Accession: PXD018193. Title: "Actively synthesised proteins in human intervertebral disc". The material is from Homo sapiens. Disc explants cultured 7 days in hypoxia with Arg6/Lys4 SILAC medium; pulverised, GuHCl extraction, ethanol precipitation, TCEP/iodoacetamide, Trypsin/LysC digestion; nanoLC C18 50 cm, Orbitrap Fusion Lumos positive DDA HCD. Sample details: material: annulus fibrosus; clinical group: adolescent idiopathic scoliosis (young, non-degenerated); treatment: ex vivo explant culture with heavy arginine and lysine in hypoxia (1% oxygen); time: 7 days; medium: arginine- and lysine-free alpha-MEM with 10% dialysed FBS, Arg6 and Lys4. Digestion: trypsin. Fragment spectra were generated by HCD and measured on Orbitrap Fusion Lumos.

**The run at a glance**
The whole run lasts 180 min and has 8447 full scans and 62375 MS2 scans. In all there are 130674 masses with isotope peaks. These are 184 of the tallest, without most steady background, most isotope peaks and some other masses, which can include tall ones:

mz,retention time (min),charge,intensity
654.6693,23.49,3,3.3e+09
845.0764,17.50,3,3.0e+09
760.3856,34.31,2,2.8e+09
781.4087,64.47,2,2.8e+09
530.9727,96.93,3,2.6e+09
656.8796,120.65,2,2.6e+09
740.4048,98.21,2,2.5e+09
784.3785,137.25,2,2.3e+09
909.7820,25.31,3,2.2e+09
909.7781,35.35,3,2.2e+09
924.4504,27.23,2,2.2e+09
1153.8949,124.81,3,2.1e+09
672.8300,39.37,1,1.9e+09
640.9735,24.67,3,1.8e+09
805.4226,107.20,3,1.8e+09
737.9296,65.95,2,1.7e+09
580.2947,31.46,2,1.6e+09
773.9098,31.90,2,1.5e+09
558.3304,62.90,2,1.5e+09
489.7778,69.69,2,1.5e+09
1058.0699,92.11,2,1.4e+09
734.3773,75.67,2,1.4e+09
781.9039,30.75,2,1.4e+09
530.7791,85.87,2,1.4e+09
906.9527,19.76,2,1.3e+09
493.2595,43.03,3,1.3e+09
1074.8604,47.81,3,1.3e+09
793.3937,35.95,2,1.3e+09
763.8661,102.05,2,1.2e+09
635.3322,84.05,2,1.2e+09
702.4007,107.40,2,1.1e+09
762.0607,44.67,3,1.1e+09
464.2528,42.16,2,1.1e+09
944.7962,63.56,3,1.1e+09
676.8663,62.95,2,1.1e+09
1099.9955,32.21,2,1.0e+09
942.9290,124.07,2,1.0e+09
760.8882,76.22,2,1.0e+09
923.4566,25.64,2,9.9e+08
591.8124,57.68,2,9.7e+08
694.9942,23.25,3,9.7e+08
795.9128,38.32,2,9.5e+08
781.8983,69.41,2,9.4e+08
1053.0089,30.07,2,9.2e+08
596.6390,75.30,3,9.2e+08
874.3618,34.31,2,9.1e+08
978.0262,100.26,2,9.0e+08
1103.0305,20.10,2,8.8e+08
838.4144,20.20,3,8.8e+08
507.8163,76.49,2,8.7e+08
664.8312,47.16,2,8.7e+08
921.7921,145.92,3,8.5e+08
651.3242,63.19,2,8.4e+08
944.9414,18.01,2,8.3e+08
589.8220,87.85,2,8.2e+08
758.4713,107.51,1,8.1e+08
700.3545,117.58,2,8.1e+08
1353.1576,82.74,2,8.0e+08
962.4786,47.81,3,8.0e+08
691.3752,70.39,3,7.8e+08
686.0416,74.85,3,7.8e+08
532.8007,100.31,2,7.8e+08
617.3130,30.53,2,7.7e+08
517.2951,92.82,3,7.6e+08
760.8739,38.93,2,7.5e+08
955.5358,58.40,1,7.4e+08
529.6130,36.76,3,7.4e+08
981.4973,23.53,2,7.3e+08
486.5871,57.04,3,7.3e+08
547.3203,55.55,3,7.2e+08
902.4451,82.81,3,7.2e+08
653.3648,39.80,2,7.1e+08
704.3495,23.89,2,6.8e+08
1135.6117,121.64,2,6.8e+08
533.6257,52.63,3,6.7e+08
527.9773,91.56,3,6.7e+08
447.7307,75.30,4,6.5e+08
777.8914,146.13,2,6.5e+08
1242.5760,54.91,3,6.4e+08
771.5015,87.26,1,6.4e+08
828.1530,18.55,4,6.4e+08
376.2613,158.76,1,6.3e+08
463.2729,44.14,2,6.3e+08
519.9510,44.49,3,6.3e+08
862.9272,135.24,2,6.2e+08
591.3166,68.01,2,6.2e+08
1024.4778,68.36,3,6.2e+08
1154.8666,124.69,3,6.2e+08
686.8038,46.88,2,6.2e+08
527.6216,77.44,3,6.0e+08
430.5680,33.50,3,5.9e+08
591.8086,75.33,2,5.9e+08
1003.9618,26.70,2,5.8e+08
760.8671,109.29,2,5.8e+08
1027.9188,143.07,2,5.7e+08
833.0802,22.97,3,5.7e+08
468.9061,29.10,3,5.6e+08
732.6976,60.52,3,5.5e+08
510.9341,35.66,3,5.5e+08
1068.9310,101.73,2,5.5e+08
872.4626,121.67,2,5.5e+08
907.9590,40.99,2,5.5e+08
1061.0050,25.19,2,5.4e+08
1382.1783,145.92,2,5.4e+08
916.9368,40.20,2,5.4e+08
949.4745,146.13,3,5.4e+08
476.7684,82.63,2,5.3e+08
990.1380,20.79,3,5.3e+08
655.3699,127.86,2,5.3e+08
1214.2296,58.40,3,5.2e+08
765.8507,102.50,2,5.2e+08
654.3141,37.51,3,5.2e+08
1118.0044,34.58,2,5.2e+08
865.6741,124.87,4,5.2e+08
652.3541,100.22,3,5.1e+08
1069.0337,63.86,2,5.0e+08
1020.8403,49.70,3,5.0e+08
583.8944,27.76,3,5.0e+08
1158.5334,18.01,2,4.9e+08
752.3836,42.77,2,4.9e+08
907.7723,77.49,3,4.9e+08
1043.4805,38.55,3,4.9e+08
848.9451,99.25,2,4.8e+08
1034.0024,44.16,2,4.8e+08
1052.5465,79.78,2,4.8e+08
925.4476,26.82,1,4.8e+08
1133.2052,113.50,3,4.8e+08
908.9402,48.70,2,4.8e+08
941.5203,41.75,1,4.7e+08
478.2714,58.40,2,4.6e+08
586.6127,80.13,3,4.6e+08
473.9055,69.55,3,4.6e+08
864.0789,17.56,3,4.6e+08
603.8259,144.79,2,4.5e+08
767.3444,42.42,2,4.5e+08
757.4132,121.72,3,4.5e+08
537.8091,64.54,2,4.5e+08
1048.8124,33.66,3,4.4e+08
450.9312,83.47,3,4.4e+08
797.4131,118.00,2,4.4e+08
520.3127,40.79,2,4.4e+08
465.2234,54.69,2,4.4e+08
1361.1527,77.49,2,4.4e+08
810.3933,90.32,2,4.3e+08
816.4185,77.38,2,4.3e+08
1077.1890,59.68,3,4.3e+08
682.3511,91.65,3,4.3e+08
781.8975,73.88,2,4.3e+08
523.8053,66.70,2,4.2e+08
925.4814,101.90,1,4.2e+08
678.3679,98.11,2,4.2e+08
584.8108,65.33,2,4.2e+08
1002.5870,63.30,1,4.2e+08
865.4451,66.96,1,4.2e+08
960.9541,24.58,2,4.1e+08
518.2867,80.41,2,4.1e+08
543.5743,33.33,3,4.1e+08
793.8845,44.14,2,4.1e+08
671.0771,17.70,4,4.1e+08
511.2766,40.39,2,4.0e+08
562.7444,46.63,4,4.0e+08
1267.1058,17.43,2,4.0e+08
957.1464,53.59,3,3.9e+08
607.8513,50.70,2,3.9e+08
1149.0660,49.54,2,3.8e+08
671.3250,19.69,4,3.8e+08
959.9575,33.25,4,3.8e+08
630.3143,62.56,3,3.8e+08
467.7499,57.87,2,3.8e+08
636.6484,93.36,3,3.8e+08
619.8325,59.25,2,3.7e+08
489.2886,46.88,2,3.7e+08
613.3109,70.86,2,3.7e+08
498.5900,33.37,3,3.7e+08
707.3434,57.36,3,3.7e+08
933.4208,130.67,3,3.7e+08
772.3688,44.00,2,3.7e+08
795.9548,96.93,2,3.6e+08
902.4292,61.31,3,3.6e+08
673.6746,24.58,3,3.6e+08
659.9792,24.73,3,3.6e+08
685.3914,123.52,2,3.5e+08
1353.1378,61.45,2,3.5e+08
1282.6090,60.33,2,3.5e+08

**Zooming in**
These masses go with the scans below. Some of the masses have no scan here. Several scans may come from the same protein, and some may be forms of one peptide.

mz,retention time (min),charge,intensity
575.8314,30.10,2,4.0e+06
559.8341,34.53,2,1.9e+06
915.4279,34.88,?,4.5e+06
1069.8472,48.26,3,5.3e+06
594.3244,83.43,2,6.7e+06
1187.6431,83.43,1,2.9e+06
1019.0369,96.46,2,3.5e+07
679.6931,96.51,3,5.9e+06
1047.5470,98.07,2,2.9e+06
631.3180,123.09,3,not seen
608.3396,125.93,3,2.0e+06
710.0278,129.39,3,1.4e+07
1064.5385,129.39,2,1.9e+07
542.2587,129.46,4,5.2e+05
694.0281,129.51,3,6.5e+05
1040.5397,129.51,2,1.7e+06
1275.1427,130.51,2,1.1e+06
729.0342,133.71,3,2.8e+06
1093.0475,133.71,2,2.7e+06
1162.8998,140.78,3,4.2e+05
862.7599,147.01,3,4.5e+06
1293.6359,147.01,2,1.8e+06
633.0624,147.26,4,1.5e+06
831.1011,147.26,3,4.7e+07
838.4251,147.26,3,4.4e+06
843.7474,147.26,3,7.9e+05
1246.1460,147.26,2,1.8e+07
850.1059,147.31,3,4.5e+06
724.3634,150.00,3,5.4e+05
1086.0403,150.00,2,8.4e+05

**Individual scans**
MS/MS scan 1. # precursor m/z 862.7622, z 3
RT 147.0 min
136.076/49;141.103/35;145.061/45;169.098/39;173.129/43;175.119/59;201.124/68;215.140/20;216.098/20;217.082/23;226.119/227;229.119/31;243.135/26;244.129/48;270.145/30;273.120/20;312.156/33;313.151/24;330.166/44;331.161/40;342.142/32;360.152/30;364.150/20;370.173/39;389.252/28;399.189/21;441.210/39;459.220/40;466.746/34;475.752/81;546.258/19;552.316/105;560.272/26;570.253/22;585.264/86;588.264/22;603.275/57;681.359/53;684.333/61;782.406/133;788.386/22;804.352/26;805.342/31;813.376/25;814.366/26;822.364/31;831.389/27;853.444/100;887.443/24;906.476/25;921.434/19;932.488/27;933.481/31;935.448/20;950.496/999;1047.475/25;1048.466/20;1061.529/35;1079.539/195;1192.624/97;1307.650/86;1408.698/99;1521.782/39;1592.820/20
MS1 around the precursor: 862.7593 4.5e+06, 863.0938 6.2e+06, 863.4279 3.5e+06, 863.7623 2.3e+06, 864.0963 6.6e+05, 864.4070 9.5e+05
ID: (+43.01)-TVSGNTVEYALTDLEPATEYTLR (90%)
Protein: Tenascin (TNC, P24821)
Identified fragments: 175.119 is y1 +R, 389.252 is y3 +TL, 552.316 is y4 +Y, 681.359 is y5 +E, 782.406 is y6 +T, 853.444 is y7 +A, 950.496 is y8 +P, 475.752 is y8^2, 1079.539 is y9 +E, 1192.624 is y10 +L, 1307.650 is y11 +D, 1408.698 is y12 +T, 1521.782 is y13 +L, 1592.820 is y14 +A, 145.061 is b1 +(+43.01)-T, 244.129 is b2 +V, 331.161 is b3 +S, 603.275 is b6 +GNT, 831.389 is b8 +VE, 932.488 is y8-18, 466.746 is y8-18^2, 1061.529 is y9-18, 226.119 is b2-18, 313.151 is b3-18, 370.173 is b4-18, 585.264 is b6-18, 684.333 is b7-18, 813.376 is b8-18, 814.366 is b8-17, 1047.475 is b10-18, 1048.466 is b10-17, 141.103 is int(PA-28), 169.098 is int(PA), 173.129 is int(TV-28), 201.124 is int(TV), 215.140 is int(LT), 216.098 is int(NT), 217.082 is int(TD), 229.119 is int(VE), 243.135 is int(LE), 270.145 is int(PAT), 273.120 is int(GNT), 312.156 is int(TVE-18), 330.166 is int(TVE), 360.152 is int(SGNT), 364.150 is int(EYA), 399.189 is int(EPAT), 136.076 is Imm-Y

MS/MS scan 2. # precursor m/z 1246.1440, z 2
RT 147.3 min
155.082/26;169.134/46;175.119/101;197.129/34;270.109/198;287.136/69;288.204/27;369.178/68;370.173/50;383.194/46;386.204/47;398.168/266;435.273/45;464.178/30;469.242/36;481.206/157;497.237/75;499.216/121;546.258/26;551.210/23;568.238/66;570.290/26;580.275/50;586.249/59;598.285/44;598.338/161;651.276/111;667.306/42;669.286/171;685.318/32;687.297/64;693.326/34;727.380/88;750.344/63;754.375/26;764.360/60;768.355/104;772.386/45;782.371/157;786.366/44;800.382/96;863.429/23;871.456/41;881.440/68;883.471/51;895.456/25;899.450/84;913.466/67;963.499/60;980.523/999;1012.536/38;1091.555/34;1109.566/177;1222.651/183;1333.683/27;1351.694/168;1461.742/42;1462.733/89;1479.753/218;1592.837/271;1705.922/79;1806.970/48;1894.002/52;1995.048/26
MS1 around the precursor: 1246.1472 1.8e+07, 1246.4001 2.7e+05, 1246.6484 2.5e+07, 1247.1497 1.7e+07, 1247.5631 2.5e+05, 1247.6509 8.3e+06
ID: VPGDQTSTIIQELEPGVEYFIR (99%)
Protein: Tenascin (TNC, P24821)
Identified fragments: 175.119 is y1 +R, 288.204 is y2 +I, 435.273 is y3 +F, 598.338 is y4 +Y, 727.380 is y5 +E, 883.471 is y7 +GV, 980.523 is y8 +P, 1109.566 is y9 +E, 1222.651 is y10 +L, 1351.694 is y11 +E, 1479.753 is y12 +Q, 1592.837 is y13 +I, 1705.922 is y14 +I, 1806.970 is y15 +T, 1894.002 is y16 +S, 1995.048 is y17 +T, 197.129 is b2 +VP, 369.178 is b4 +GD, 497.237 is b5 +Q, 598.285 is b6 +T, 685.318 is b7 +S, 786.366 is b8 +T, 899.450 is b9 +I, 1012.536 is b10 +I, 963.499 is y8-17, 1091.555 is y9-18, 1333.683 is y11-18, 1461.742 is y12-18, 1462.733 is y12-17, 580.275 is b6-18, 667.306 is b7-18, 768.355 is b8-18, 881.440 is b9-18, 169.134 is a2, 469.242 is a5, 570.290 is a6, 871.456 is a9, 155.082 is int(PG), 270.109 is int(PGD), 383.194 is int(EPGV), 398.168 is int(PGDQ), 499.216 is int(PGDQT), 546.258 is int(PGVEY), 586.249 is int(PGDQTS), 693.326 is int(PGVEYF)

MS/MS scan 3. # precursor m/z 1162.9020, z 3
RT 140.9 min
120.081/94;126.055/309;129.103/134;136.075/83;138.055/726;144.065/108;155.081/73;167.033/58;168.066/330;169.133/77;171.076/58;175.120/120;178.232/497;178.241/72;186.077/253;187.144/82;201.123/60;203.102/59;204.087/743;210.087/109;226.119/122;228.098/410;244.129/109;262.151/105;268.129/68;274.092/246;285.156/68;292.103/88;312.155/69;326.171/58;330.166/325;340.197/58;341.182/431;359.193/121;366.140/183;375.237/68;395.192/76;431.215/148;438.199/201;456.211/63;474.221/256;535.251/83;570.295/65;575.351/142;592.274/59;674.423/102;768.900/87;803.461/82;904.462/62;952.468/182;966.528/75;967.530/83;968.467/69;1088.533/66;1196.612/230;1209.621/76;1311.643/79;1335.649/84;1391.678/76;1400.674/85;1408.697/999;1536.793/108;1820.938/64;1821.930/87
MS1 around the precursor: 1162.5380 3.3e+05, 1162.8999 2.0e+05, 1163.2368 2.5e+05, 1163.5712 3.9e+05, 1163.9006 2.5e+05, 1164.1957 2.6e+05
ID: (+43.01)-TTIDLTEDENQYSIGNLKPDTEYEVSLISR (85%)
Protein: Tenascin (TNC, P24821)
Identified fragments: 175.120 is y1 +R, 262.151 is y2 +S, 375.237 is y3 +I, 575.351 is y5 +SL, 674.423 is y6 +V, 803.461 is y7 +E, 966.528 is y8 +Y, 1196.612 is y10 +TE, 1311.643 is y11 +D, 1408.697 is y12 +P, 1536.793 is y13 +K, 768.900 is y13^2, 1820.938 is y16 +GNL, 1335.649 is y23^2, 359.193 is b3 +(+43.01)-TTI, 474.221 is b4 +D, 1088.533 is b19^2, 1391.678 is y12-17, 228.098 is b2-18, 341.182 is b3-18, 456.211 is b4-18, 285.156 is int(IGN), 312.155 is int(TID-18), 330.166 is int(TID), 136.075 is Imm-Y, 967.530 is y8 iso1, 1821.930 is y16 iso1

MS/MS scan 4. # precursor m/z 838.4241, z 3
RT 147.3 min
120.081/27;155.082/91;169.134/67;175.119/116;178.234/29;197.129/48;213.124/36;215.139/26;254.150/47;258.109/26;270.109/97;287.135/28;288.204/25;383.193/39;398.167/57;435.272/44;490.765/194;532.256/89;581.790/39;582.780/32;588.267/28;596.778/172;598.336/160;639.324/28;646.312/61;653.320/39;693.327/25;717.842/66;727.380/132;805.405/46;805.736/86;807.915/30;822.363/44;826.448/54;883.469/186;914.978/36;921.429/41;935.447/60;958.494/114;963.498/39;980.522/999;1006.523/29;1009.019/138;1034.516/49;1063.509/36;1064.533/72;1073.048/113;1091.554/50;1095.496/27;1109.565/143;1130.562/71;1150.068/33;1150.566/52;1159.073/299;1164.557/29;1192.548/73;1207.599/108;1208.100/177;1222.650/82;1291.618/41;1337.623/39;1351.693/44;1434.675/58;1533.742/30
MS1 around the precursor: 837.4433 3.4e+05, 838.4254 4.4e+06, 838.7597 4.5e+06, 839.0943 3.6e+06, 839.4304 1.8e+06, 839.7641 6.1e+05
ID: unassigned

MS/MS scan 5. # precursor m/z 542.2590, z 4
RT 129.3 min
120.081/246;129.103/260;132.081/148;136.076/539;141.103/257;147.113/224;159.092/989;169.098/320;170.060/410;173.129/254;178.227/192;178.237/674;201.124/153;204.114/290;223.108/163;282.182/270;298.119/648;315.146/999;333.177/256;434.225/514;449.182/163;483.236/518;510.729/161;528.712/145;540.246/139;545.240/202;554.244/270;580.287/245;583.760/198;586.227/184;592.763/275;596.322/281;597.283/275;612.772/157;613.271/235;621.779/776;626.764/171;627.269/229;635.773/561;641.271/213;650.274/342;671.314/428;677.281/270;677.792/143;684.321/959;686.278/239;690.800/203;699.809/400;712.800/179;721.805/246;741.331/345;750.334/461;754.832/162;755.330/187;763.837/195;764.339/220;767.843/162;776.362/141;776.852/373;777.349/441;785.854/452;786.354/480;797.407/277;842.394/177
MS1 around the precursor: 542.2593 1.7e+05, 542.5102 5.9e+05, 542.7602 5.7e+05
ID: WQPAIATVDSYVISYTGEK, carrying a calcium ion in place of two protons (+37.947 Da) at an undetermined site (90%)
Protein: Tenascin (TNC, P24821)
Identified fragments: 147.113 is y1 +K, 333.177 is y3 +GE, 434.225 is y4 +T, 597.283 is y5 +Y, 684.321 is y6 +S, 797.407 is y7 +I, 650.274 is y11^2, 699.809 is y12^2 +V, 750.334 is y13^2 +T, 785.854 is y14^2 +A, 842.394 is y15^2 +I, 315.146 is b2 +WQ, 483.236 is b4 +PA, 596.322 is b5 +I, 129.103 is y1-18, 641.271 is y11-18^2, 690.800 is y12-18^2, 741.331 is y13-18^2, 776.852 is y14-18^2, 298.119 is b2-17, 141.103 is int(PA-28), 169.098 is int(PA), 173.129 is int(TV-28), 201.124 is int(TV), 282.182 is int(PAI), 136.076 is Imm-Y, 159.092 is Imm-W, 777.349 is y14-18^2 iso1, 786.354 is y14^2 iso1

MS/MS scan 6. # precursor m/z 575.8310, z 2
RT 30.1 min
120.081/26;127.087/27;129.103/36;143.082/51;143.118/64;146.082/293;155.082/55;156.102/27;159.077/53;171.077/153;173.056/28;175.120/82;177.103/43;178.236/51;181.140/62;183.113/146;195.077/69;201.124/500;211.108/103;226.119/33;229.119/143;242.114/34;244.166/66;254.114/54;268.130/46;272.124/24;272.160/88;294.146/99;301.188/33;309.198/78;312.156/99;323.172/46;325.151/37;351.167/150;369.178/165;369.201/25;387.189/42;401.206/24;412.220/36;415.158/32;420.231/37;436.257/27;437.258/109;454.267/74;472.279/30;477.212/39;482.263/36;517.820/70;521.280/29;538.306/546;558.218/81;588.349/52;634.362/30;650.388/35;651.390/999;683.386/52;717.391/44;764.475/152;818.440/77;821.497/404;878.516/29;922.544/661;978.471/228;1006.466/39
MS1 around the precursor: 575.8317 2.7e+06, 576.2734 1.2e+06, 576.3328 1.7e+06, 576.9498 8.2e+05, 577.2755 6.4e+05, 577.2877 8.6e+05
ID: EVTGIITQGAR(+6.02) (99%)
Protein: Lactadherin (MFGE8, Q08431)
Identified fragments: 181.140 is y1 +R(+6.02), 309.198 is y3 +GA, 437.258 is y4 +Q, 538.306 is y5 +T, 651.390 is y6 +I, 764.475 is y7 +I, 821.497 is y8 +G, 922.544 is y9 +T, 229.119 is b2 +EV, 387.189 is b4 +TG, 420.231 is y4-17, 521.280 is y5-17, 634.362 is y6-17, 211.108 is b2-18, 312.156 is b3-18, 369.178 is b4-18, 482.263 is b5-18, 201.124 is a2, 159.077 is int(TG), 272.160 is int(TGI)

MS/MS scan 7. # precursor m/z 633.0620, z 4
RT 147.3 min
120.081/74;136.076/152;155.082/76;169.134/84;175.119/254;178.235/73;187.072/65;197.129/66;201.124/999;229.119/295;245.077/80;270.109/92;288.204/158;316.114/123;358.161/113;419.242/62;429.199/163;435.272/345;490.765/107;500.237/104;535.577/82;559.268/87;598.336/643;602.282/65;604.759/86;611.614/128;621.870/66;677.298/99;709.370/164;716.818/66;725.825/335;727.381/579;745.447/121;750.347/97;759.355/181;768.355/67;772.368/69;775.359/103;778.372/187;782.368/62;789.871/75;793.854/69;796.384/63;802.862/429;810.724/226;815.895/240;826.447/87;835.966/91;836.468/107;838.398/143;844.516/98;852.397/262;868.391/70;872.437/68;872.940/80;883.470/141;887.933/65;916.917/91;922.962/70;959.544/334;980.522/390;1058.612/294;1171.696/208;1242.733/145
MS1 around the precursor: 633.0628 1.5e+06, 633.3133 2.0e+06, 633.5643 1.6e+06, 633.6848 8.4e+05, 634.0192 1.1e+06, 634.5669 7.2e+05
Against scan 2, the neutral mass is about 37.95 Da heavier. Recurring here: that scan's b2, y1, y2, y3, y4, y5, y7 and y8.
ID: VPGDQTSTIIQELEPGVEYFIR with a calcium ion in place of two protons (+37.947 Da) (unlocalised) (90%)
Protein: Tenascin (TNC, P24821)
Identified fragments: 175.119 is y1 +R, 288.204 is y2 +I, 435.272 is y3 +F, 598.336 is y4 +Y, 727.381 is y5 +E, 826.447 is y6 +V, 883.470 is y7 +G, 980.522 is y8 +P, 490.765 is y8^2, 759.355 is y12^2, 815.895 is y13^2 +I, 872.437 is y14^2 +I, 922.962 is y15^2 +T, 197.129 is b2 +VP, 709.370 is y5-18, 750.347 is y12-18^2, 768.355 is b8-18, 169.134 is a2, 270.109 is int(PGD), 120.081 is Imm-F, 136.076 is Imm-Y, 872.940 is y14^2 iso1

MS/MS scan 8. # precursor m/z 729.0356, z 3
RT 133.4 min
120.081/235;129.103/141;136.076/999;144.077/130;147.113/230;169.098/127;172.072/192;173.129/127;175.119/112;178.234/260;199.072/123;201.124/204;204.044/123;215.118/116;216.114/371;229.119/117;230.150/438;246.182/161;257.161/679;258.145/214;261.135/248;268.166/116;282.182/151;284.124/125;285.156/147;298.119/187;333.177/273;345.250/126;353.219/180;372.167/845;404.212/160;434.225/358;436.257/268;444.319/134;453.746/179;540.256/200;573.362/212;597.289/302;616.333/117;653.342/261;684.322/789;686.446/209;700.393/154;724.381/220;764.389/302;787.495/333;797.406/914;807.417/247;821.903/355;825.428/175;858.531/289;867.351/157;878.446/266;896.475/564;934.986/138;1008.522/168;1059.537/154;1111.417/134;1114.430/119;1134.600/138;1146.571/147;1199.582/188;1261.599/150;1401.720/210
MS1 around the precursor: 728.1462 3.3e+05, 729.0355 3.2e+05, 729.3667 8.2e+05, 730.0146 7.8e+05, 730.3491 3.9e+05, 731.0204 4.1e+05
Against scan 5, this peptide measures about 19.08 Da heavier. The peaks in common include that scan's y1, y3, y4, y5, y6 and y7.
ID: (+57.02)-WQPAIATVDSYVISYTGEK (75%)
Protein: Tenascin (TNC, P24821), if the peptide is right
Identified fragments: 147.113 is y1 +K, 333.177 is y3 +GE, 434.225 is y4 +T, 597.289 is y5 +Y, 684.322 is y6 +S, 797.406 is y7 +I, 896.475 is y8 +V, 1059.537 is y9 +Y, 1146.571 is y10 +S, 1261.599 is y11 +D, 372.167 is b2 +(+57.02)-WQ, 540.256 is b4 +PA, 653.342 is b5 +I, 724.381 is b6 +A, 825.428 is b7 +T, 129.103 is y1-18, 258.145 is y2-18, 807.417 is b7-18, 216.114 is a1, 169.098 is int(PA), 173.129 is int(TV-28), 201.124 is int(TV), 282.182 is int(PAI), 353.219 is int(PAIA), 136.076 is Imm-Y

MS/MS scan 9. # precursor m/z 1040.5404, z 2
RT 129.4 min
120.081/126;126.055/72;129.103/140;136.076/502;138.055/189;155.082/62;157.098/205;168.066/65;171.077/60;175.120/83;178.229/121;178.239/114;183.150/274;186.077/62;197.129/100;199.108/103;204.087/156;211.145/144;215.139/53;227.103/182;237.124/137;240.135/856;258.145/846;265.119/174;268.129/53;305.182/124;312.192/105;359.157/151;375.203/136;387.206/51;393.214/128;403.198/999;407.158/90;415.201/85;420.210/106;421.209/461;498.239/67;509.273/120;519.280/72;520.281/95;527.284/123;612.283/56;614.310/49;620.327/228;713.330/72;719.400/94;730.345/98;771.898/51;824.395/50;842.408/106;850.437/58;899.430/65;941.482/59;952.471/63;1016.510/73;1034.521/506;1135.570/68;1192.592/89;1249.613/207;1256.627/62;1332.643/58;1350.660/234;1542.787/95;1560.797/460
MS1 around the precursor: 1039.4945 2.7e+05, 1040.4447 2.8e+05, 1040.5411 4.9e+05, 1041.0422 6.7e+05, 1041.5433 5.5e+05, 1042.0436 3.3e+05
ID: (+43.01)-ITYVPITGGTPSMVTVDGTK (90%)
Protein: Tenascin (TNC, P24821)
Identified fragments: 305.182 is y3 +GTK, 420.210 is y4 +D, 519.280 is y5 +V, 620.327 is y6 +T, 719.400 is y7 +V, 850.437 is y8 +M, 1034.521 is y10 +PS, 1135.570 is y11 +T, 1192.592 is y12 +G, 1249.613 is y13 +G, 1350.660 is y14 +T, 1560.797 is y16 +PI, 157.098 is b1 +(+43.01)-I, 258.145 is b2 +T, 421.209 is b3 +Y, 520.281 is b4 +V, 1016.510 is y10-18, 1332.643 is y14-18, 1542.787 is y16-18, 771.898 is y16-18^2, 240.135 is b2-18, 403.198 is b3-18, 129.103 is a1, 393.214 is a3, 183.150 is int(PI-28), 197.129 is int(VP), 199.108 is int(TP), 211.145 is int(PI), 215.139 is int(IT), 237.124 is int(TY-28), 265.119 is int(TY), 312.192 is int(PIT), 415.201 is int(PSMV), 527.284 is int(PITGGT), 136.076 is Imm-Y

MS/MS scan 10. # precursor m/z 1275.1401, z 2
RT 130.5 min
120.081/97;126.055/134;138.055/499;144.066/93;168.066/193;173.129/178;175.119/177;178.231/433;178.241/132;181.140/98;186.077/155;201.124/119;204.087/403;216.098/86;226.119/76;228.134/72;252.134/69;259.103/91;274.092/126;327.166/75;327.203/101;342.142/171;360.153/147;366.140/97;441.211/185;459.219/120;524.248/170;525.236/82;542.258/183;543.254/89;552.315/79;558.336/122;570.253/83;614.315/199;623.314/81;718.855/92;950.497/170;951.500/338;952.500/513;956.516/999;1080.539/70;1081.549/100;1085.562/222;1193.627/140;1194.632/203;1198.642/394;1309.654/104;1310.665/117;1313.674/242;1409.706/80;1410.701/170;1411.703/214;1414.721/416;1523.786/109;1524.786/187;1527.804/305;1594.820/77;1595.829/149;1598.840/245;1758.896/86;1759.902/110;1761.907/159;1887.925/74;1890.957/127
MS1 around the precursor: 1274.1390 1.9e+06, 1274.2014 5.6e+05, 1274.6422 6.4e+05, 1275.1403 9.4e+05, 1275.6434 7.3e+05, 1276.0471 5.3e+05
ID: TVSGNTVEYALTDLEPATEYTLR(+6.02) (99%)
Protein: Tenascin (TNC, P24821)
Identified fragments: 181.140 is y1 +R(+6.02), 558.336 is y4 +YTL, 956.516 is y8, 1085.562 is y9 +E, 1198.642 is y10 +L, 1313.674 is y11 +D, 1414.721 is y12 +T, 1527.804 is y13 +L, 1598.840 is y14 +A, 1761.907 is y15 +Y, 1890.957 is y16 +E, 201.124 is b2 +TV, 459.219 is b5 +SGN, 327.166 is b4-18, 441.211 is b5-18, 542.258 is b6-18, 173.129 is a2, 259.103 is int(SGN), 360.153 is int(SGNT)

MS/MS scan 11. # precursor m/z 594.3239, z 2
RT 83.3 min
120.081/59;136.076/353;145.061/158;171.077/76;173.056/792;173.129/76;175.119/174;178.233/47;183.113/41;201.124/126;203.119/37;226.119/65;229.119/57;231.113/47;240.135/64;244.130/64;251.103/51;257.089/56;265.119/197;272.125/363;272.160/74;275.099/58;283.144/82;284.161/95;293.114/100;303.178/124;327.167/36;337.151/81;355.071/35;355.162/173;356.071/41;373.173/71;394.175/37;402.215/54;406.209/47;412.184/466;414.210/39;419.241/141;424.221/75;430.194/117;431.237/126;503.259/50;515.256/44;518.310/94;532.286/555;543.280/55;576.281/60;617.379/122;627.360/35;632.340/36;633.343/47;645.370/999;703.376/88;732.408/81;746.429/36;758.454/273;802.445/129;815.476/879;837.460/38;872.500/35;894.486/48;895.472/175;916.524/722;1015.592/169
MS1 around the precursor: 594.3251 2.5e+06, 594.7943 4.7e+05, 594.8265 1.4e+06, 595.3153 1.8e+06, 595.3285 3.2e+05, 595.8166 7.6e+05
ID: (+43.01)-EVTGIITQGAR (90%)
Protein: Lactadherin (MFGE8, Q08431)
Identified fragments: 175.119 is y1 +R, 303.178 is y3 +GA, 431.237 is y4 +Q, 532.286 is y5 +T, 645.370 is y6 +I, 758.454 is y7 +I, 815.476 is y8 +G, 916.524 is y9 +T, 1015.592 is y10 +V, 173.056 is b1 +(+43.01)-E, 272.125 is b2 +V, 373.173 is b3 +T, 430.194 is b4 +G, 543.280 is b5 +I, 414.210 is y4-17, 515.256 is y5-17, 627.360 is y6-18, 355.162 is b3-18, 412.184 is b4-18, 145.061 is a1, 244.130 is a2, 173.129 is int(VT-28), 183.113 is int(VT-18), 201.124 is int(VT), 272.160 is int(TGI)

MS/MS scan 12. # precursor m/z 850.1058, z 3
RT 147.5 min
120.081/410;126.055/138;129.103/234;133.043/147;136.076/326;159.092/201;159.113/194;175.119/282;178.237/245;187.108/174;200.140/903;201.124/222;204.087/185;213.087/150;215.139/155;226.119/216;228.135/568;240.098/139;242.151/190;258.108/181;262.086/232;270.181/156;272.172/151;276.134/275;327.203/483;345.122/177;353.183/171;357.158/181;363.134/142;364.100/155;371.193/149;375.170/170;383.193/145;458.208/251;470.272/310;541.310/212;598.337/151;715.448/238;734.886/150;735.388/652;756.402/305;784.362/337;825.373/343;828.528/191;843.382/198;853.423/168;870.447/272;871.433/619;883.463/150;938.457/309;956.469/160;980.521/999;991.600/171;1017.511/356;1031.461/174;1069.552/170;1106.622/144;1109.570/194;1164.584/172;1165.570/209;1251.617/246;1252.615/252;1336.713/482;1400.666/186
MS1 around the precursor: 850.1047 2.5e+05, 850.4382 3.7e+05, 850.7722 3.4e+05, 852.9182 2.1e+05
ID: (+57.02)-VPGDQTSTIIQELEPGVEYFIR (25%)
Protein: Tenascin (TNC, P24821), if the peptide is right
Identified fragments: 175.119 is y1 +R, 598.337 is y4 +YFI, 883.463 is y7 +GVE, 980.521 is y8 +P, 1109.570 is y9 +E, 843.382 is b8, 956.469 is b9 +I, 1069.552 is b10 +I, 825.373 is b8-18, 938.457 is b9-18, 129.103 is a1, 353.183 is int(IQE-18), 371.193 is int(IQE), 383.193 is int(EPGV), 120.081 is Imm-F, 136.076 is Imm-Y

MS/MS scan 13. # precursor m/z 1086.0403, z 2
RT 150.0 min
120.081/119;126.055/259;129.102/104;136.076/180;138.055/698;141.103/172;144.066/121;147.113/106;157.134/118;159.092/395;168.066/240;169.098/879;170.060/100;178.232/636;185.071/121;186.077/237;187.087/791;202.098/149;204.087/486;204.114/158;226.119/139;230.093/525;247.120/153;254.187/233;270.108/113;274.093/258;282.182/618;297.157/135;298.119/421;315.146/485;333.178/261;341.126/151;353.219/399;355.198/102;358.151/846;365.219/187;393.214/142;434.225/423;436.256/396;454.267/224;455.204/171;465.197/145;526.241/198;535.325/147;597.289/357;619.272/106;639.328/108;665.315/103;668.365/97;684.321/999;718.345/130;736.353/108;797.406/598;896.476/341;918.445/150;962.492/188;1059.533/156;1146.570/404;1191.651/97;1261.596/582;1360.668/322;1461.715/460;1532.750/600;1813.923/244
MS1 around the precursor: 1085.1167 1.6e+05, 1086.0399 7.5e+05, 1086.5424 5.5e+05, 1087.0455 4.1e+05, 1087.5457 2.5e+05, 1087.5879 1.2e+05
Relative to scan 5, this peptide measures about 5.06 Da heavier. The peaks in common include that scan's y1, y3, y4, y5, y6 and y7.
ID: (+43.01)-WQPAIATVDSYVISYTGEK (85%)
Protein: Tenascin (TNC, P24821)
Identified fragments: 147.113 is y1 +K, 333.178 is y3 +GE, 434.225 is y4 +T, 597.289 is y5 +Y, 684.321 is y6 +S, 797.406 is y7 +I, 896.476 is y8 +V, 1059.533 is y9 +Y, 1146.570 is y10 +S, 1261.596 is y11 +D, 1360.668 is y12 +V, 1461.715 is y13 +T, 1532.750 is y14 +A, 1813.923 is y17 +PAI, 230.093 is b1 +(+43.01)-W, 358.151 is b2 +Q, 455.204 is b3 +P, 526.241 is b4 +A, 639.328 is b5 +I, 129.102 is y1-18, 962.492 is y18-18^2, 341.126 is b2-17, 202.098 is a1, 141.103 is int(PA-28), 169.098 is int(PA), 226.119 is int(QP), 282.182 is int(PAI), 297.157 is int(QPA), 353.219 is int(PAIA), 454.267 is int(PAIAT), 465.197 is int(VDSY), 136.076 is Imm-Y, 159.092 is Imm-W

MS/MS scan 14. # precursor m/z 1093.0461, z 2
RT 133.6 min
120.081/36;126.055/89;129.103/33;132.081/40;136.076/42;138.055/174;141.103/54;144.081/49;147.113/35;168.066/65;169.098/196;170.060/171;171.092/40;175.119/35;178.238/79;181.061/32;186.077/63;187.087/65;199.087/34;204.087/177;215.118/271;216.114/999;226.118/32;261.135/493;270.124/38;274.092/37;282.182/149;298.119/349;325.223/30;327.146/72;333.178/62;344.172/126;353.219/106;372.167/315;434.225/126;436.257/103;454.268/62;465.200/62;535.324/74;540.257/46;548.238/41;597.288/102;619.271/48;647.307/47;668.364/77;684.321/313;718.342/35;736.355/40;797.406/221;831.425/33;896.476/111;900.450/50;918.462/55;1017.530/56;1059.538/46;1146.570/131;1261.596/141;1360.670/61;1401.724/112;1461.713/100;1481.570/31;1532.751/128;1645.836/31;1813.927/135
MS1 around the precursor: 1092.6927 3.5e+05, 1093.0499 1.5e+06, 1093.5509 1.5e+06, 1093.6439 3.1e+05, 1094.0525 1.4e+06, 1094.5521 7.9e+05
Compared with scan 13, this peptide measures about 14.01 Da heavier. Recurring here: that scan's y8, y9, y10, y11, y12, y13, y14 and y17. Moved by the same mass: that scan's b2 to 372.167, b4 to 540.257.
ID: (+57.02)-WQPAIATVDSYVISYTGEK (70%)
Protein: Tenascin (TNC, P24821), if the peptide is right
Identified fragments: 147.113 is y1 +K, 333.178 is y3 +GE, 434.225 is y4 +T, 597.288 is y5 +Y, 684.321 is y6 +S, 797.406 is y7 +I, 896.476 is y8 +V, 1059.538 is y9 +Y, 1146.570 is y10 +S, 1261.596 is y11 +D, 1360.670 is y12 +V, 1461.713 is y13 +T, 1532.751 is y14 +A, 1645.836 is y15 +I, 1813.927 is y17 +PA, 372.167 is b2 +(+57.02)-WQ, 540.257 is b4 +PA, 129.103 is y1-18, 216.114 is a1, 344.172 is a2, 141.103 is int(PA-28), 169.098 is int(PA), 226.118 is int(QP), 282.182 is int(PAI), 353.219 is int(PAIA), 454.268 is int(PAIAT), 465.200 is int(VDSY), 136.076 is Imm-Y

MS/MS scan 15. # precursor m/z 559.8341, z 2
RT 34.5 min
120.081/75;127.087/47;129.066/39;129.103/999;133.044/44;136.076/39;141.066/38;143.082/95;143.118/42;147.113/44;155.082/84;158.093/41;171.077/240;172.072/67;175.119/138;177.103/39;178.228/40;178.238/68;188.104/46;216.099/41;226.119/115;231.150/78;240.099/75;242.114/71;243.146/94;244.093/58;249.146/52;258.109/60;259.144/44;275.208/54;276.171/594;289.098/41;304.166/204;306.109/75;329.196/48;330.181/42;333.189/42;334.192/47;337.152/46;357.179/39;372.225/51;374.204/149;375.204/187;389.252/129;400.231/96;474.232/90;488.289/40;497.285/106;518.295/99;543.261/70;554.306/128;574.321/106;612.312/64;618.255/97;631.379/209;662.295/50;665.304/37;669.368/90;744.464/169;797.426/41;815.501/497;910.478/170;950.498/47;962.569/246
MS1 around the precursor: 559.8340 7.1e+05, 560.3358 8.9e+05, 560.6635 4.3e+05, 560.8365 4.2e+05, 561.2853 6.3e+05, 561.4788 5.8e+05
ID: (+57.02)-VFAILENKK (85%)
Protein: Tenascin (TNC, P24821)
Identified fragments: 147.113 is y1 +K, 275.208 is y2 +K, 389.252 is y3 +N, 518.295 is y4 +E, 631.379 is y5 +L, 744.464 is y6 +I, 815.501 is y7 +A, 962.569 is y8 +F, 304.166 is b2 +(+57.02)-VF, 375.204 is b3 +A, 488.289 is b4 +I, 372.225 is y3-17, 129.103 is a1, 276.171 is a2, 216.099 is int(EN-28), 243.146 is int(NK), 244.093 is int(EN), 357.179 is int(LEN), 120.081 is Imm-F

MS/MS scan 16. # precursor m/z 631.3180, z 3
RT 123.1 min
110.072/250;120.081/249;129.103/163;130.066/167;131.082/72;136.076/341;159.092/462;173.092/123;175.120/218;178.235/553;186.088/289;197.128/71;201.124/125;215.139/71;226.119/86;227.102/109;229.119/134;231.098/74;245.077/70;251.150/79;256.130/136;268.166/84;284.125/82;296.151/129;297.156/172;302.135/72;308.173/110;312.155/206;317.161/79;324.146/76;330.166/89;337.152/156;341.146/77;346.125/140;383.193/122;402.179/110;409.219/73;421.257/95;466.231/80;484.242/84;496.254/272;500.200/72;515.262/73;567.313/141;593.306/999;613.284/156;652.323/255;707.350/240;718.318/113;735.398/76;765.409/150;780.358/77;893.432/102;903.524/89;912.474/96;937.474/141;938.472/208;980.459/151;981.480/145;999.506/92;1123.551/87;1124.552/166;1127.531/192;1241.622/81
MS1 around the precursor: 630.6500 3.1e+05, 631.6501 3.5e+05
ID: (+57.02)-TWGLHLFSWNPSYAR (70%)
Protein: Lactadherin (MFGE8, Q08431), if the peptide is right
Identified fragments: 175.120 is y1 +R, 409.219 is y3 +YA, 496.254 is y4 +S, 593.306 is y5 +P, 297.156 is y5^2, 707.350 is y6 +N, 893.432 is y7 +W, 980.459 is y8 +S, 1127.531 is y9 +F, 402.179 is b3 +(+57.02)-TWG, 515.262 is b4 +L, 652.323 is b5 +H, 765.409 is b6 +L, 912.474 is b7 +F, 999.506 is b8 +S, 131.082 is a1, 317.161 is a2, 251.150 is int(LH), 308.173 is int(GLH), 421.257 is int(GLHL), 110.072 is Imm-H, 120.081 is Imm-F, 136.076 is Imm-Y, 159.092 is Imm-W

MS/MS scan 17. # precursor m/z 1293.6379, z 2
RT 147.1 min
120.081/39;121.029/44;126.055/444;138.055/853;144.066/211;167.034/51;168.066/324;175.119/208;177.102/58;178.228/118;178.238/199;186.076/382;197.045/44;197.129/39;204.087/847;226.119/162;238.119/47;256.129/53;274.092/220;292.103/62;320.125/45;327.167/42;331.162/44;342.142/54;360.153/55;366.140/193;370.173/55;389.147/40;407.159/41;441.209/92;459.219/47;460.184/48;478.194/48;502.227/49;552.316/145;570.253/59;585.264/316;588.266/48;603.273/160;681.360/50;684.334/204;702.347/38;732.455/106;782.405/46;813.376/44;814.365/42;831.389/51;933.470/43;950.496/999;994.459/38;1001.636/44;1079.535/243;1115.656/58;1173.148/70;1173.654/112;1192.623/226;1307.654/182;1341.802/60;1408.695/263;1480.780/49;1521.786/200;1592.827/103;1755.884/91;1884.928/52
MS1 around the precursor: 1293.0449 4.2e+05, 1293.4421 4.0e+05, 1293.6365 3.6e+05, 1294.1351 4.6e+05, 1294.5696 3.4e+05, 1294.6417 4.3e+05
The same neutral mass as scan 1, in a different charge state and at about the same time. The peaks in common include that scan's y6, y8, y9, y10, y11, y12, y13 and y14.
ID: (+43.01)-TVSGNTVEYALTDLEPATEYTLR (90%)
Protein: Tenascin (TNC, P24821)
Identified fragments: 175.119 is y1 +R, 552.316 is y4 +YTL, 681.360 is y5 +E, 782.405 is y6 +T, 950.496 is y8 +PA, 1079.535 is y9 +E, 1192.623 is y10 +L, 1307.654 is y11 +D, 1408.695 is y12 +T, 1521.786 is y13 +L, 1592.827 is y14 +A, 1755.884 is y15 +Y, 1884.928 is y16 +E, 331.162 is b3 +(+43.01)-TVS, 502.227 is b5 +GN, 603.273 is b6 +T, 702.347 is b7 +V, 831.389 is b8 +E, 994.459 is b9 +Y, 933.470 is y8-17, 226.119 is b2-18, 370.173 is b4-18, 585.264 is b6-18, 684.334 is b7-18, 813.376 is b8-18, 814.365 is b8-17, 360.153 is int(SGNT)

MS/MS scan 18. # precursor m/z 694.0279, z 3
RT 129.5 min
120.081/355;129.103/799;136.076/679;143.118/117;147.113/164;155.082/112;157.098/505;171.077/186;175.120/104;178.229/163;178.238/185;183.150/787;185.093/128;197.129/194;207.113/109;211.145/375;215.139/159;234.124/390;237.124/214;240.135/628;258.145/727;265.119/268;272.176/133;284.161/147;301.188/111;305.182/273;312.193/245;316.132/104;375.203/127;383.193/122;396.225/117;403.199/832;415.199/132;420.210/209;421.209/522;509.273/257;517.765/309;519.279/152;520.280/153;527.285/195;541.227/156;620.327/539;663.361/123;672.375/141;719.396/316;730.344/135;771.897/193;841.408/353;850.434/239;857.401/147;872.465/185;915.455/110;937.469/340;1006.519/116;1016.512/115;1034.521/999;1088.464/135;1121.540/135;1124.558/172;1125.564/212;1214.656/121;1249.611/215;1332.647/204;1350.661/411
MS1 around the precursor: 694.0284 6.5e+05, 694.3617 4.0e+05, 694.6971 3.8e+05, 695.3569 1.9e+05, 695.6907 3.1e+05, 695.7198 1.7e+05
The same neutral mass as scan 9, in a different charge state and at about the same time. Shared peaks include scan 9's y4, y5, y6, y7, y8, y10, y13 and y14.
ID: (+43.01)-ITYVPITGGTPSMVTVDGTK (90%)
Protein: Tenascin (TNC, P24821)
Identified fragments: 147.113 is y1 +K, 305.182 is y3 +GT, 420.210 is y4 +D, 519.279 is y5 +V, 620.327 is y6 +T, 719.396 is y7 +V, 850.434 is y8 +M, 937.469 is y9 +S, 1034.521 is y10 +P, 517.765 is y10^2, 1249.611 is y13 +GGT, 1350.661 is y14 +T, 157.098 is b1 +(+43.01)-I, 258.145 is b2 +T, 421.209 is b3 +Y, 520.280 is b4 +V, 1016.512 is y10-18, 1332.647 is y14-18, 771.897 is y16-18^2, 240.135 is b2-18, 403.199 is b3-18, 129.103 is a1, 183.150 is int(PI-28), 185.093 is int(PS), 197.129 is int(VP), 211.145 is int(PI), 215.139 is int(IT), 237.124 is int(TY-28), 265.119 is int(TY), 312.193 is int(PIT), 316.132 is int(PSM), 415.199 is int(PSMV), 527.285 is int(PITGGT), 136.076 is Imm-Y

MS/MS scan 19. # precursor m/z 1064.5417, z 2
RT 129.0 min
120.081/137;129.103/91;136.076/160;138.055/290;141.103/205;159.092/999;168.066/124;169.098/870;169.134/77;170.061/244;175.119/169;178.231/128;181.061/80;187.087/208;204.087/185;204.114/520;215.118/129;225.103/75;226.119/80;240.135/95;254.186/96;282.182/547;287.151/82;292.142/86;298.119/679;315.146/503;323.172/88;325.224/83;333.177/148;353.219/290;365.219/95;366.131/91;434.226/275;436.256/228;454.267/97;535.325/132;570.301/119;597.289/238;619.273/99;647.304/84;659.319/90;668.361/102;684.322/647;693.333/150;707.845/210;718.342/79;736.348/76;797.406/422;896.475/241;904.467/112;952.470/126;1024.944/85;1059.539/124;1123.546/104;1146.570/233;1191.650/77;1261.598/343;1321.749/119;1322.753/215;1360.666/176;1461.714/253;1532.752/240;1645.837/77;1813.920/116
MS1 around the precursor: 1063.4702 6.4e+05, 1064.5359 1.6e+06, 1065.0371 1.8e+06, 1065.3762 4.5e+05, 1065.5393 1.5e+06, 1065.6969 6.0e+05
Relative to scan 5, the neutral mass is about 37.94 Da lighter. Shared peaks include scan 5's b2, y3, y4, y5, y6 and y7.
ID: WQPAIATVDSYVISYTGEK (99%)
Protein: Tenascin (TNC, P24821)
Identified fragments: 333.177 is y3 +GEK, 434.226 is y4 +T, 597.289 is y5 +Y, 684.322 is y6 +S, 797.406 is y7 +I, 896.475 is y8 +V, 1059.539 is y9 +Y, 1146.570 is y10 +S, 1261.598 is y11 +D, 1360.666 is y12 +V, 1461.714 is y13 +T, 1532.752 is y14 +A, 1645.837 is y15 +I, 1813.920 is y17 +PA, 315.146 is b2 +WQ, 129.103 is y1-18, 298.119 is b2-17, 287.151 is a2, 141.103 is int(PA-28), 169.098 is int(PA), 226.119 is int(QP), 282.182 is int(PAI), 353.219 is int(PAIA), 366.131 is int(DSY), 454.267 is int(PAIAT), 136.076 is Imm-Y, 159.092 is Imm-W

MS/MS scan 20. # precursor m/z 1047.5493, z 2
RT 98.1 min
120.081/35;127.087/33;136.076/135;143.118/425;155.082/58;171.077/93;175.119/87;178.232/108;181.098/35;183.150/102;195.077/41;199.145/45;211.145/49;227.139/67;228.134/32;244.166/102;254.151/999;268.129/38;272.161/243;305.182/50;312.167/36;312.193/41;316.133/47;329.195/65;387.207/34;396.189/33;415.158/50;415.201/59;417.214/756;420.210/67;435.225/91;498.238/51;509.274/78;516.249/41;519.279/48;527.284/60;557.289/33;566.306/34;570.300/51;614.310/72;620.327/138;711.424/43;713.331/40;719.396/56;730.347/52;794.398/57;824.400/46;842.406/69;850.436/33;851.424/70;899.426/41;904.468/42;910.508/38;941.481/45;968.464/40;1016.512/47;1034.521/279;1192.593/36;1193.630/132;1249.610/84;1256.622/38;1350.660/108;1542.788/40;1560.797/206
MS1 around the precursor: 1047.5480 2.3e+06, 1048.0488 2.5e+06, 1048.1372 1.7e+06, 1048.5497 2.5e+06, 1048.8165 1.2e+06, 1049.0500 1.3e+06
Relative to scan 9, this peptide measures about 14.02 Da heavier. Shared peaks include scan 9's y6, y7, y8, y10, y12, y13, y14 and y16. Moved by the same mass: that scan's b2 to 272.161, b3 to 435.225.
ID: (+57.02)-ITYVPITGGTPSMVTVDGTK (75%)
Protein: Tenascin (TNC, P24821), if the peptide is right
Identified fragments: 305.182 is y3 +GTK, 420.210 is y4 +D, 519.279 is y5 +V, 620.327 is y6 +T, 719.396 is y7 +V, 850.436 is y8 +M, 1034.521 is y10 +PS, 1192.593 is y12 +GT, 1249.610 is y13 +G, 1350.660 is y14 +T, 1560.797 is y16 +PI, 272.161 is b2 +(+57.02)-IT, 435.225 is b3 +Y, 1016.512 is y10-18, 1542.788 is y16-18, 254.151 is b2-18, 417.214 is b3-18, 143.118 is a1, 244.166 is a2, 183.150 is int(PI-28), 211.145 is int(PI), 312.193 is int(PIT), 316.133 is int(PSM), 415.201 is int(PSMV), 516.249 is int(PSMVT), 527.284 is int(PITGGT), 136.076 is Imm-Y

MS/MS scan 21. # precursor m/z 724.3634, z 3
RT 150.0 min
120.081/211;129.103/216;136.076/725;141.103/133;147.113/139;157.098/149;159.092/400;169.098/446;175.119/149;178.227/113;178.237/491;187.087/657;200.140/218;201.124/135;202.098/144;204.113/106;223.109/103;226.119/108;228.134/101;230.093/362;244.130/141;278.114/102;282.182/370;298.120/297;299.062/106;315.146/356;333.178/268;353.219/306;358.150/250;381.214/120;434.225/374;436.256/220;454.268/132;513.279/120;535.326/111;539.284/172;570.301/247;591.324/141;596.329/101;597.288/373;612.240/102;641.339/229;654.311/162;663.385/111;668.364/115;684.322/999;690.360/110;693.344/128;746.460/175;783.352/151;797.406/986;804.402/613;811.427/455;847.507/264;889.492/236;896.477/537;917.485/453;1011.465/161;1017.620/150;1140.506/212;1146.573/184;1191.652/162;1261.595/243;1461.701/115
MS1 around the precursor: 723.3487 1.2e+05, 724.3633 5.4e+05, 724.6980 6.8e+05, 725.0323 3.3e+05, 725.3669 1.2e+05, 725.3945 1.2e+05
Same neutral mass and time as scan 13, whose y4, y5, y6, y7, y8, y10, y11 and y13 recur. So it is probably the same peptide, although on its own this scan gives no match.
ID: unassigned

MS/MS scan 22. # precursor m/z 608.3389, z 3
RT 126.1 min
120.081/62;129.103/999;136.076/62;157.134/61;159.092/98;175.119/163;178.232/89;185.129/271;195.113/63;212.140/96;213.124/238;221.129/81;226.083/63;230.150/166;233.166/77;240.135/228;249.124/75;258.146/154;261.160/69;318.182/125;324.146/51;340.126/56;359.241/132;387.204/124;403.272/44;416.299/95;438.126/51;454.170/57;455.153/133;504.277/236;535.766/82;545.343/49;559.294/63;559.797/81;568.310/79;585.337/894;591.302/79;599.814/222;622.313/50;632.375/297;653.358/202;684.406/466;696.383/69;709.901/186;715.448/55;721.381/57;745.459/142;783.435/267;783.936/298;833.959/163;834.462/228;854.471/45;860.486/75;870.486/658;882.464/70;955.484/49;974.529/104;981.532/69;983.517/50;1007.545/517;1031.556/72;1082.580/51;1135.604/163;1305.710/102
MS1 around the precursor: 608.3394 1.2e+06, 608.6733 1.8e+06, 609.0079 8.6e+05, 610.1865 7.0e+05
ID: (+57.02)-VTFLGLQHWVPELAR (75%)
Protein: Lactadherin (MFGE8, Q08431), if the peptide is right
Identified fragments: 175.119 is y1 +R, 359.241 is y3 +LA, 585.337 is y5 +PE, 684.406 is y6 +V, 870.486 is y7 +W, 1007.545 is y8 +H, 504.277 is y8^2, 1135.604 is y9 +Q, 568.310 is y9^2, 1305.710 is y11 +GL, 653.358 is y11^2, 709.901 is y12^2 +L, 783.435 is y13^2 +F, 833.959 is y14^2 +T, 258.146 is b2 +(+57.02)-VT, 559.797 is y9-17^2, 240.135 is b2-18, 387.204 is b3-18, 129.103 is a1, 230.150 is a2, 157.134 is int(LA-28), 185.129 is int(LA), 221.129 is int(TF-28), 233.166 is int(FL-28), 249.124 is int(TF), 261.160 is int(FL), 318.182 is int(FLG), 324.146 is int(HW), 120.081 is Imm-F, 159.092 is Imm-W, 783.936 is y13^2 iso1, 834.462 is y14^2 iso1

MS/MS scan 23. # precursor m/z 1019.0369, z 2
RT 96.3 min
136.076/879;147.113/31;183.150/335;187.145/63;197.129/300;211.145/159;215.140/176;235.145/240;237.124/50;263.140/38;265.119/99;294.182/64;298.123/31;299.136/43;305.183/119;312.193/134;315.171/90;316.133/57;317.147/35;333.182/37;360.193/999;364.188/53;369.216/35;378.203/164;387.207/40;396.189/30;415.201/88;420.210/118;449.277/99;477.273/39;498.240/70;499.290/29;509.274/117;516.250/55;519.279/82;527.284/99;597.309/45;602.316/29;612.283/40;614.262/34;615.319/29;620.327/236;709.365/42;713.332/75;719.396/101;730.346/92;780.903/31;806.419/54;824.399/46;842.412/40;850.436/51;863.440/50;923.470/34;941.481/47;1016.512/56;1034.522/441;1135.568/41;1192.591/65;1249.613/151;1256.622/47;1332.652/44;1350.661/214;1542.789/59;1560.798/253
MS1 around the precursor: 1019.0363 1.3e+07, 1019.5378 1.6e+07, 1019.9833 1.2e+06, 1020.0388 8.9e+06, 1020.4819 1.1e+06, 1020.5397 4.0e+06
Against scan 18, this peptide measures about 43.00 Da lighter. Shared peaks include that scan's y4, y5, y6, y7, y8, y10, y13 and y14. Shifted by that mass: that scan's b2 to 215.140, b3 to 378.203, b4 to 477.273.
ID: ITYVPITGGTPSMVTVDGTK (99%)
Protein: Tenascin (TNC, P24821)
Identified fragments: 147.113 is y1 +K, 305.183 is y3 +GT, 420.210 is y4 +D, 519.279 is y5 +V, 620.327 is y6 +T, 719.396 is y7 +V, 850.436 is y8 +M, 1034.522 is y10 +PS, 1135.568 is y11 +T, 1192.591 is y12 +G, 1249.613 is y13 +G, 1350.661 is y14 +T, 1560.798 is y16 +PI, 780.903 is y16^2, 215.140 is b2 +IT, 378.203 is b3 +Y, 477.273 is b4 +V, 602.316 is y6-18, 1016.512 is y10-18, 1332.652 is y14-18, 1542.789 is y16-18, 197.129 is b2-18, 360.193 is b3-18, 187.145 is a2, 449.277 is a4, 183.150 is int(PI-28), 211.145 is int(PI), 235.145 is int(YV-28), 237.124 is int(TY-28), 263.140 is int(YV), 265.119 is int(TY), 294.182 is int(PIT-18), 298.123 is int(PSM-18), 312.193 is int(PIT), 316.133 is int(PSM), 317.147 is int(TGGT), 364.188 is int(TYV), 369.216 is int(PITG), 415.201 is int(PSMV), 516.250 is int(PSMVT), 527.284 is int(PITGGT), 615.319 is int(PSMVTV), 136.076 is Imm-Y

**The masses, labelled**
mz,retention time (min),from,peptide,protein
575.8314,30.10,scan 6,EVTGIITQGAR(+6.02),MFGE8
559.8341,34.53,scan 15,(+57.02)-VFAILENKK,TNC
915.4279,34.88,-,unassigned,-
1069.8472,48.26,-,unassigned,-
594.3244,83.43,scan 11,(+43.01)-EVTGIITQGAR,MFGE8
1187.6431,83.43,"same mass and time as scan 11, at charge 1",(+43.01)-EVTGIITQGAR,MFGE8
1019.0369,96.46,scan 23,ITYVPITGGTPSMVTVDGTK,TNC
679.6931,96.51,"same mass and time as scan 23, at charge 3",ITYVPITGGTPSMVTVDGTK,TNC
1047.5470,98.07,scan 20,(+57.02)-ITYVPITGGTPSMVTVDGTK (uncertain),"TNC, if the peptide is right"
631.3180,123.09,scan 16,(+57.02)-TWGLHLFSWNPSYAR (uncertain),"MFGE8, if the peptide is right"
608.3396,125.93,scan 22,(+57.02)-VTFLGLQHWVPELAR (uncertain),"MFGE8, if the peptide is right"
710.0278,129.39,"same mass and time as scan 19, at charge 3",WQPAIATVDSYVISYTGEK,TNC
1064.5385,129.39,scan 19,WQPAIATVDSYVISYTGEK,TNC
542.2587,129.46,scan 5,WQPAIATVDSYVISYTGEK + a calcium ion in place of two protons (+37.947 Da) (site open),TNC
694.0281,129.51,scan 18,(+43.01)-ITYVPITGGTPSMVTVDGTK,TNC
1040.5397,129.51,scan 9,(+43.01)-ITYVPITGGTPSMVTVDGTK,TNC
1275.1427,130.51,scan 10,TVSGNTVEYALTDLEPATEYTLR(+6.02),TNC
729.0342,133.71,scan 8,(+57.02)-WQPAIATVDSYVISYTGEK (uncertain),"TNC, if the peptide is right"
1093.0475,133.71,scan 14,(+57.02)-WQPAIATVDSYVISYTGEK (uncertain),"TNC, if the peptide is right"
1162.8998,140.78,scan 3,(+43.01)-TTIDLTEDENQYSIGNLKPDTEYEVSLISR,TNC
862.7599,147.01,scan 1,(+43.01)-TVSGNTVEYALTDLEPATEYTLR,TNC
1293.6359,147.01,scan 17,(+43.01)-TVSGNTVEYALTDLEPATEYTLR,TNC
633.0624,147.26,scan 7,"VPGDQTSTIIQELEPGVEYFIR plus a calcium ion in place of two protons (+37.947 Da), site not determined",TNC
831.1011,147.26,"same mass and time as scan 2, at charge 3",VPGDQTSTIIQELEPGVEYFIR,TNC
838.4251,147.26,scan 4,unassigned,-
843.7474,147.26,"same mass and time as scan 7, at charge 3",VPGDQTSTIIQELEPGVEYFIR + a calcium ion in place of two protons (+37.947 Da) (site open),TNC
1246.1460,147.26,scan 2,VPGDQTSTIIQELEPGVEYFIR,TNC
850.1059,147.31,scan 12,(+57.02)-VPGDQTSTIIQELEPGVEYFIR (only a guess),"TNC, if the peptide is right"
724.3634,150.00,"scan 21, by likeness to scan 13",(+43.01)-WQPAIATVDSYVISYTGEK,TNC
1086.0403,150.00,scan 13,(+43.01)-WQPAIATVDSYVISYTGEK,TNC

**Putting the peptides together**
- Scans 1, 2, 3, 5, 7, 9, 10, 13, 15, 17, 18, 19 and 23: 6 peptides of Tenascin (TNC, P24821). These scans cover residues 670-700, 847-876, 1742-1761, 1819-1837 and 1844-1866 of its 2201 residues. Scans 8, 12, 14 and 20 may belong here too.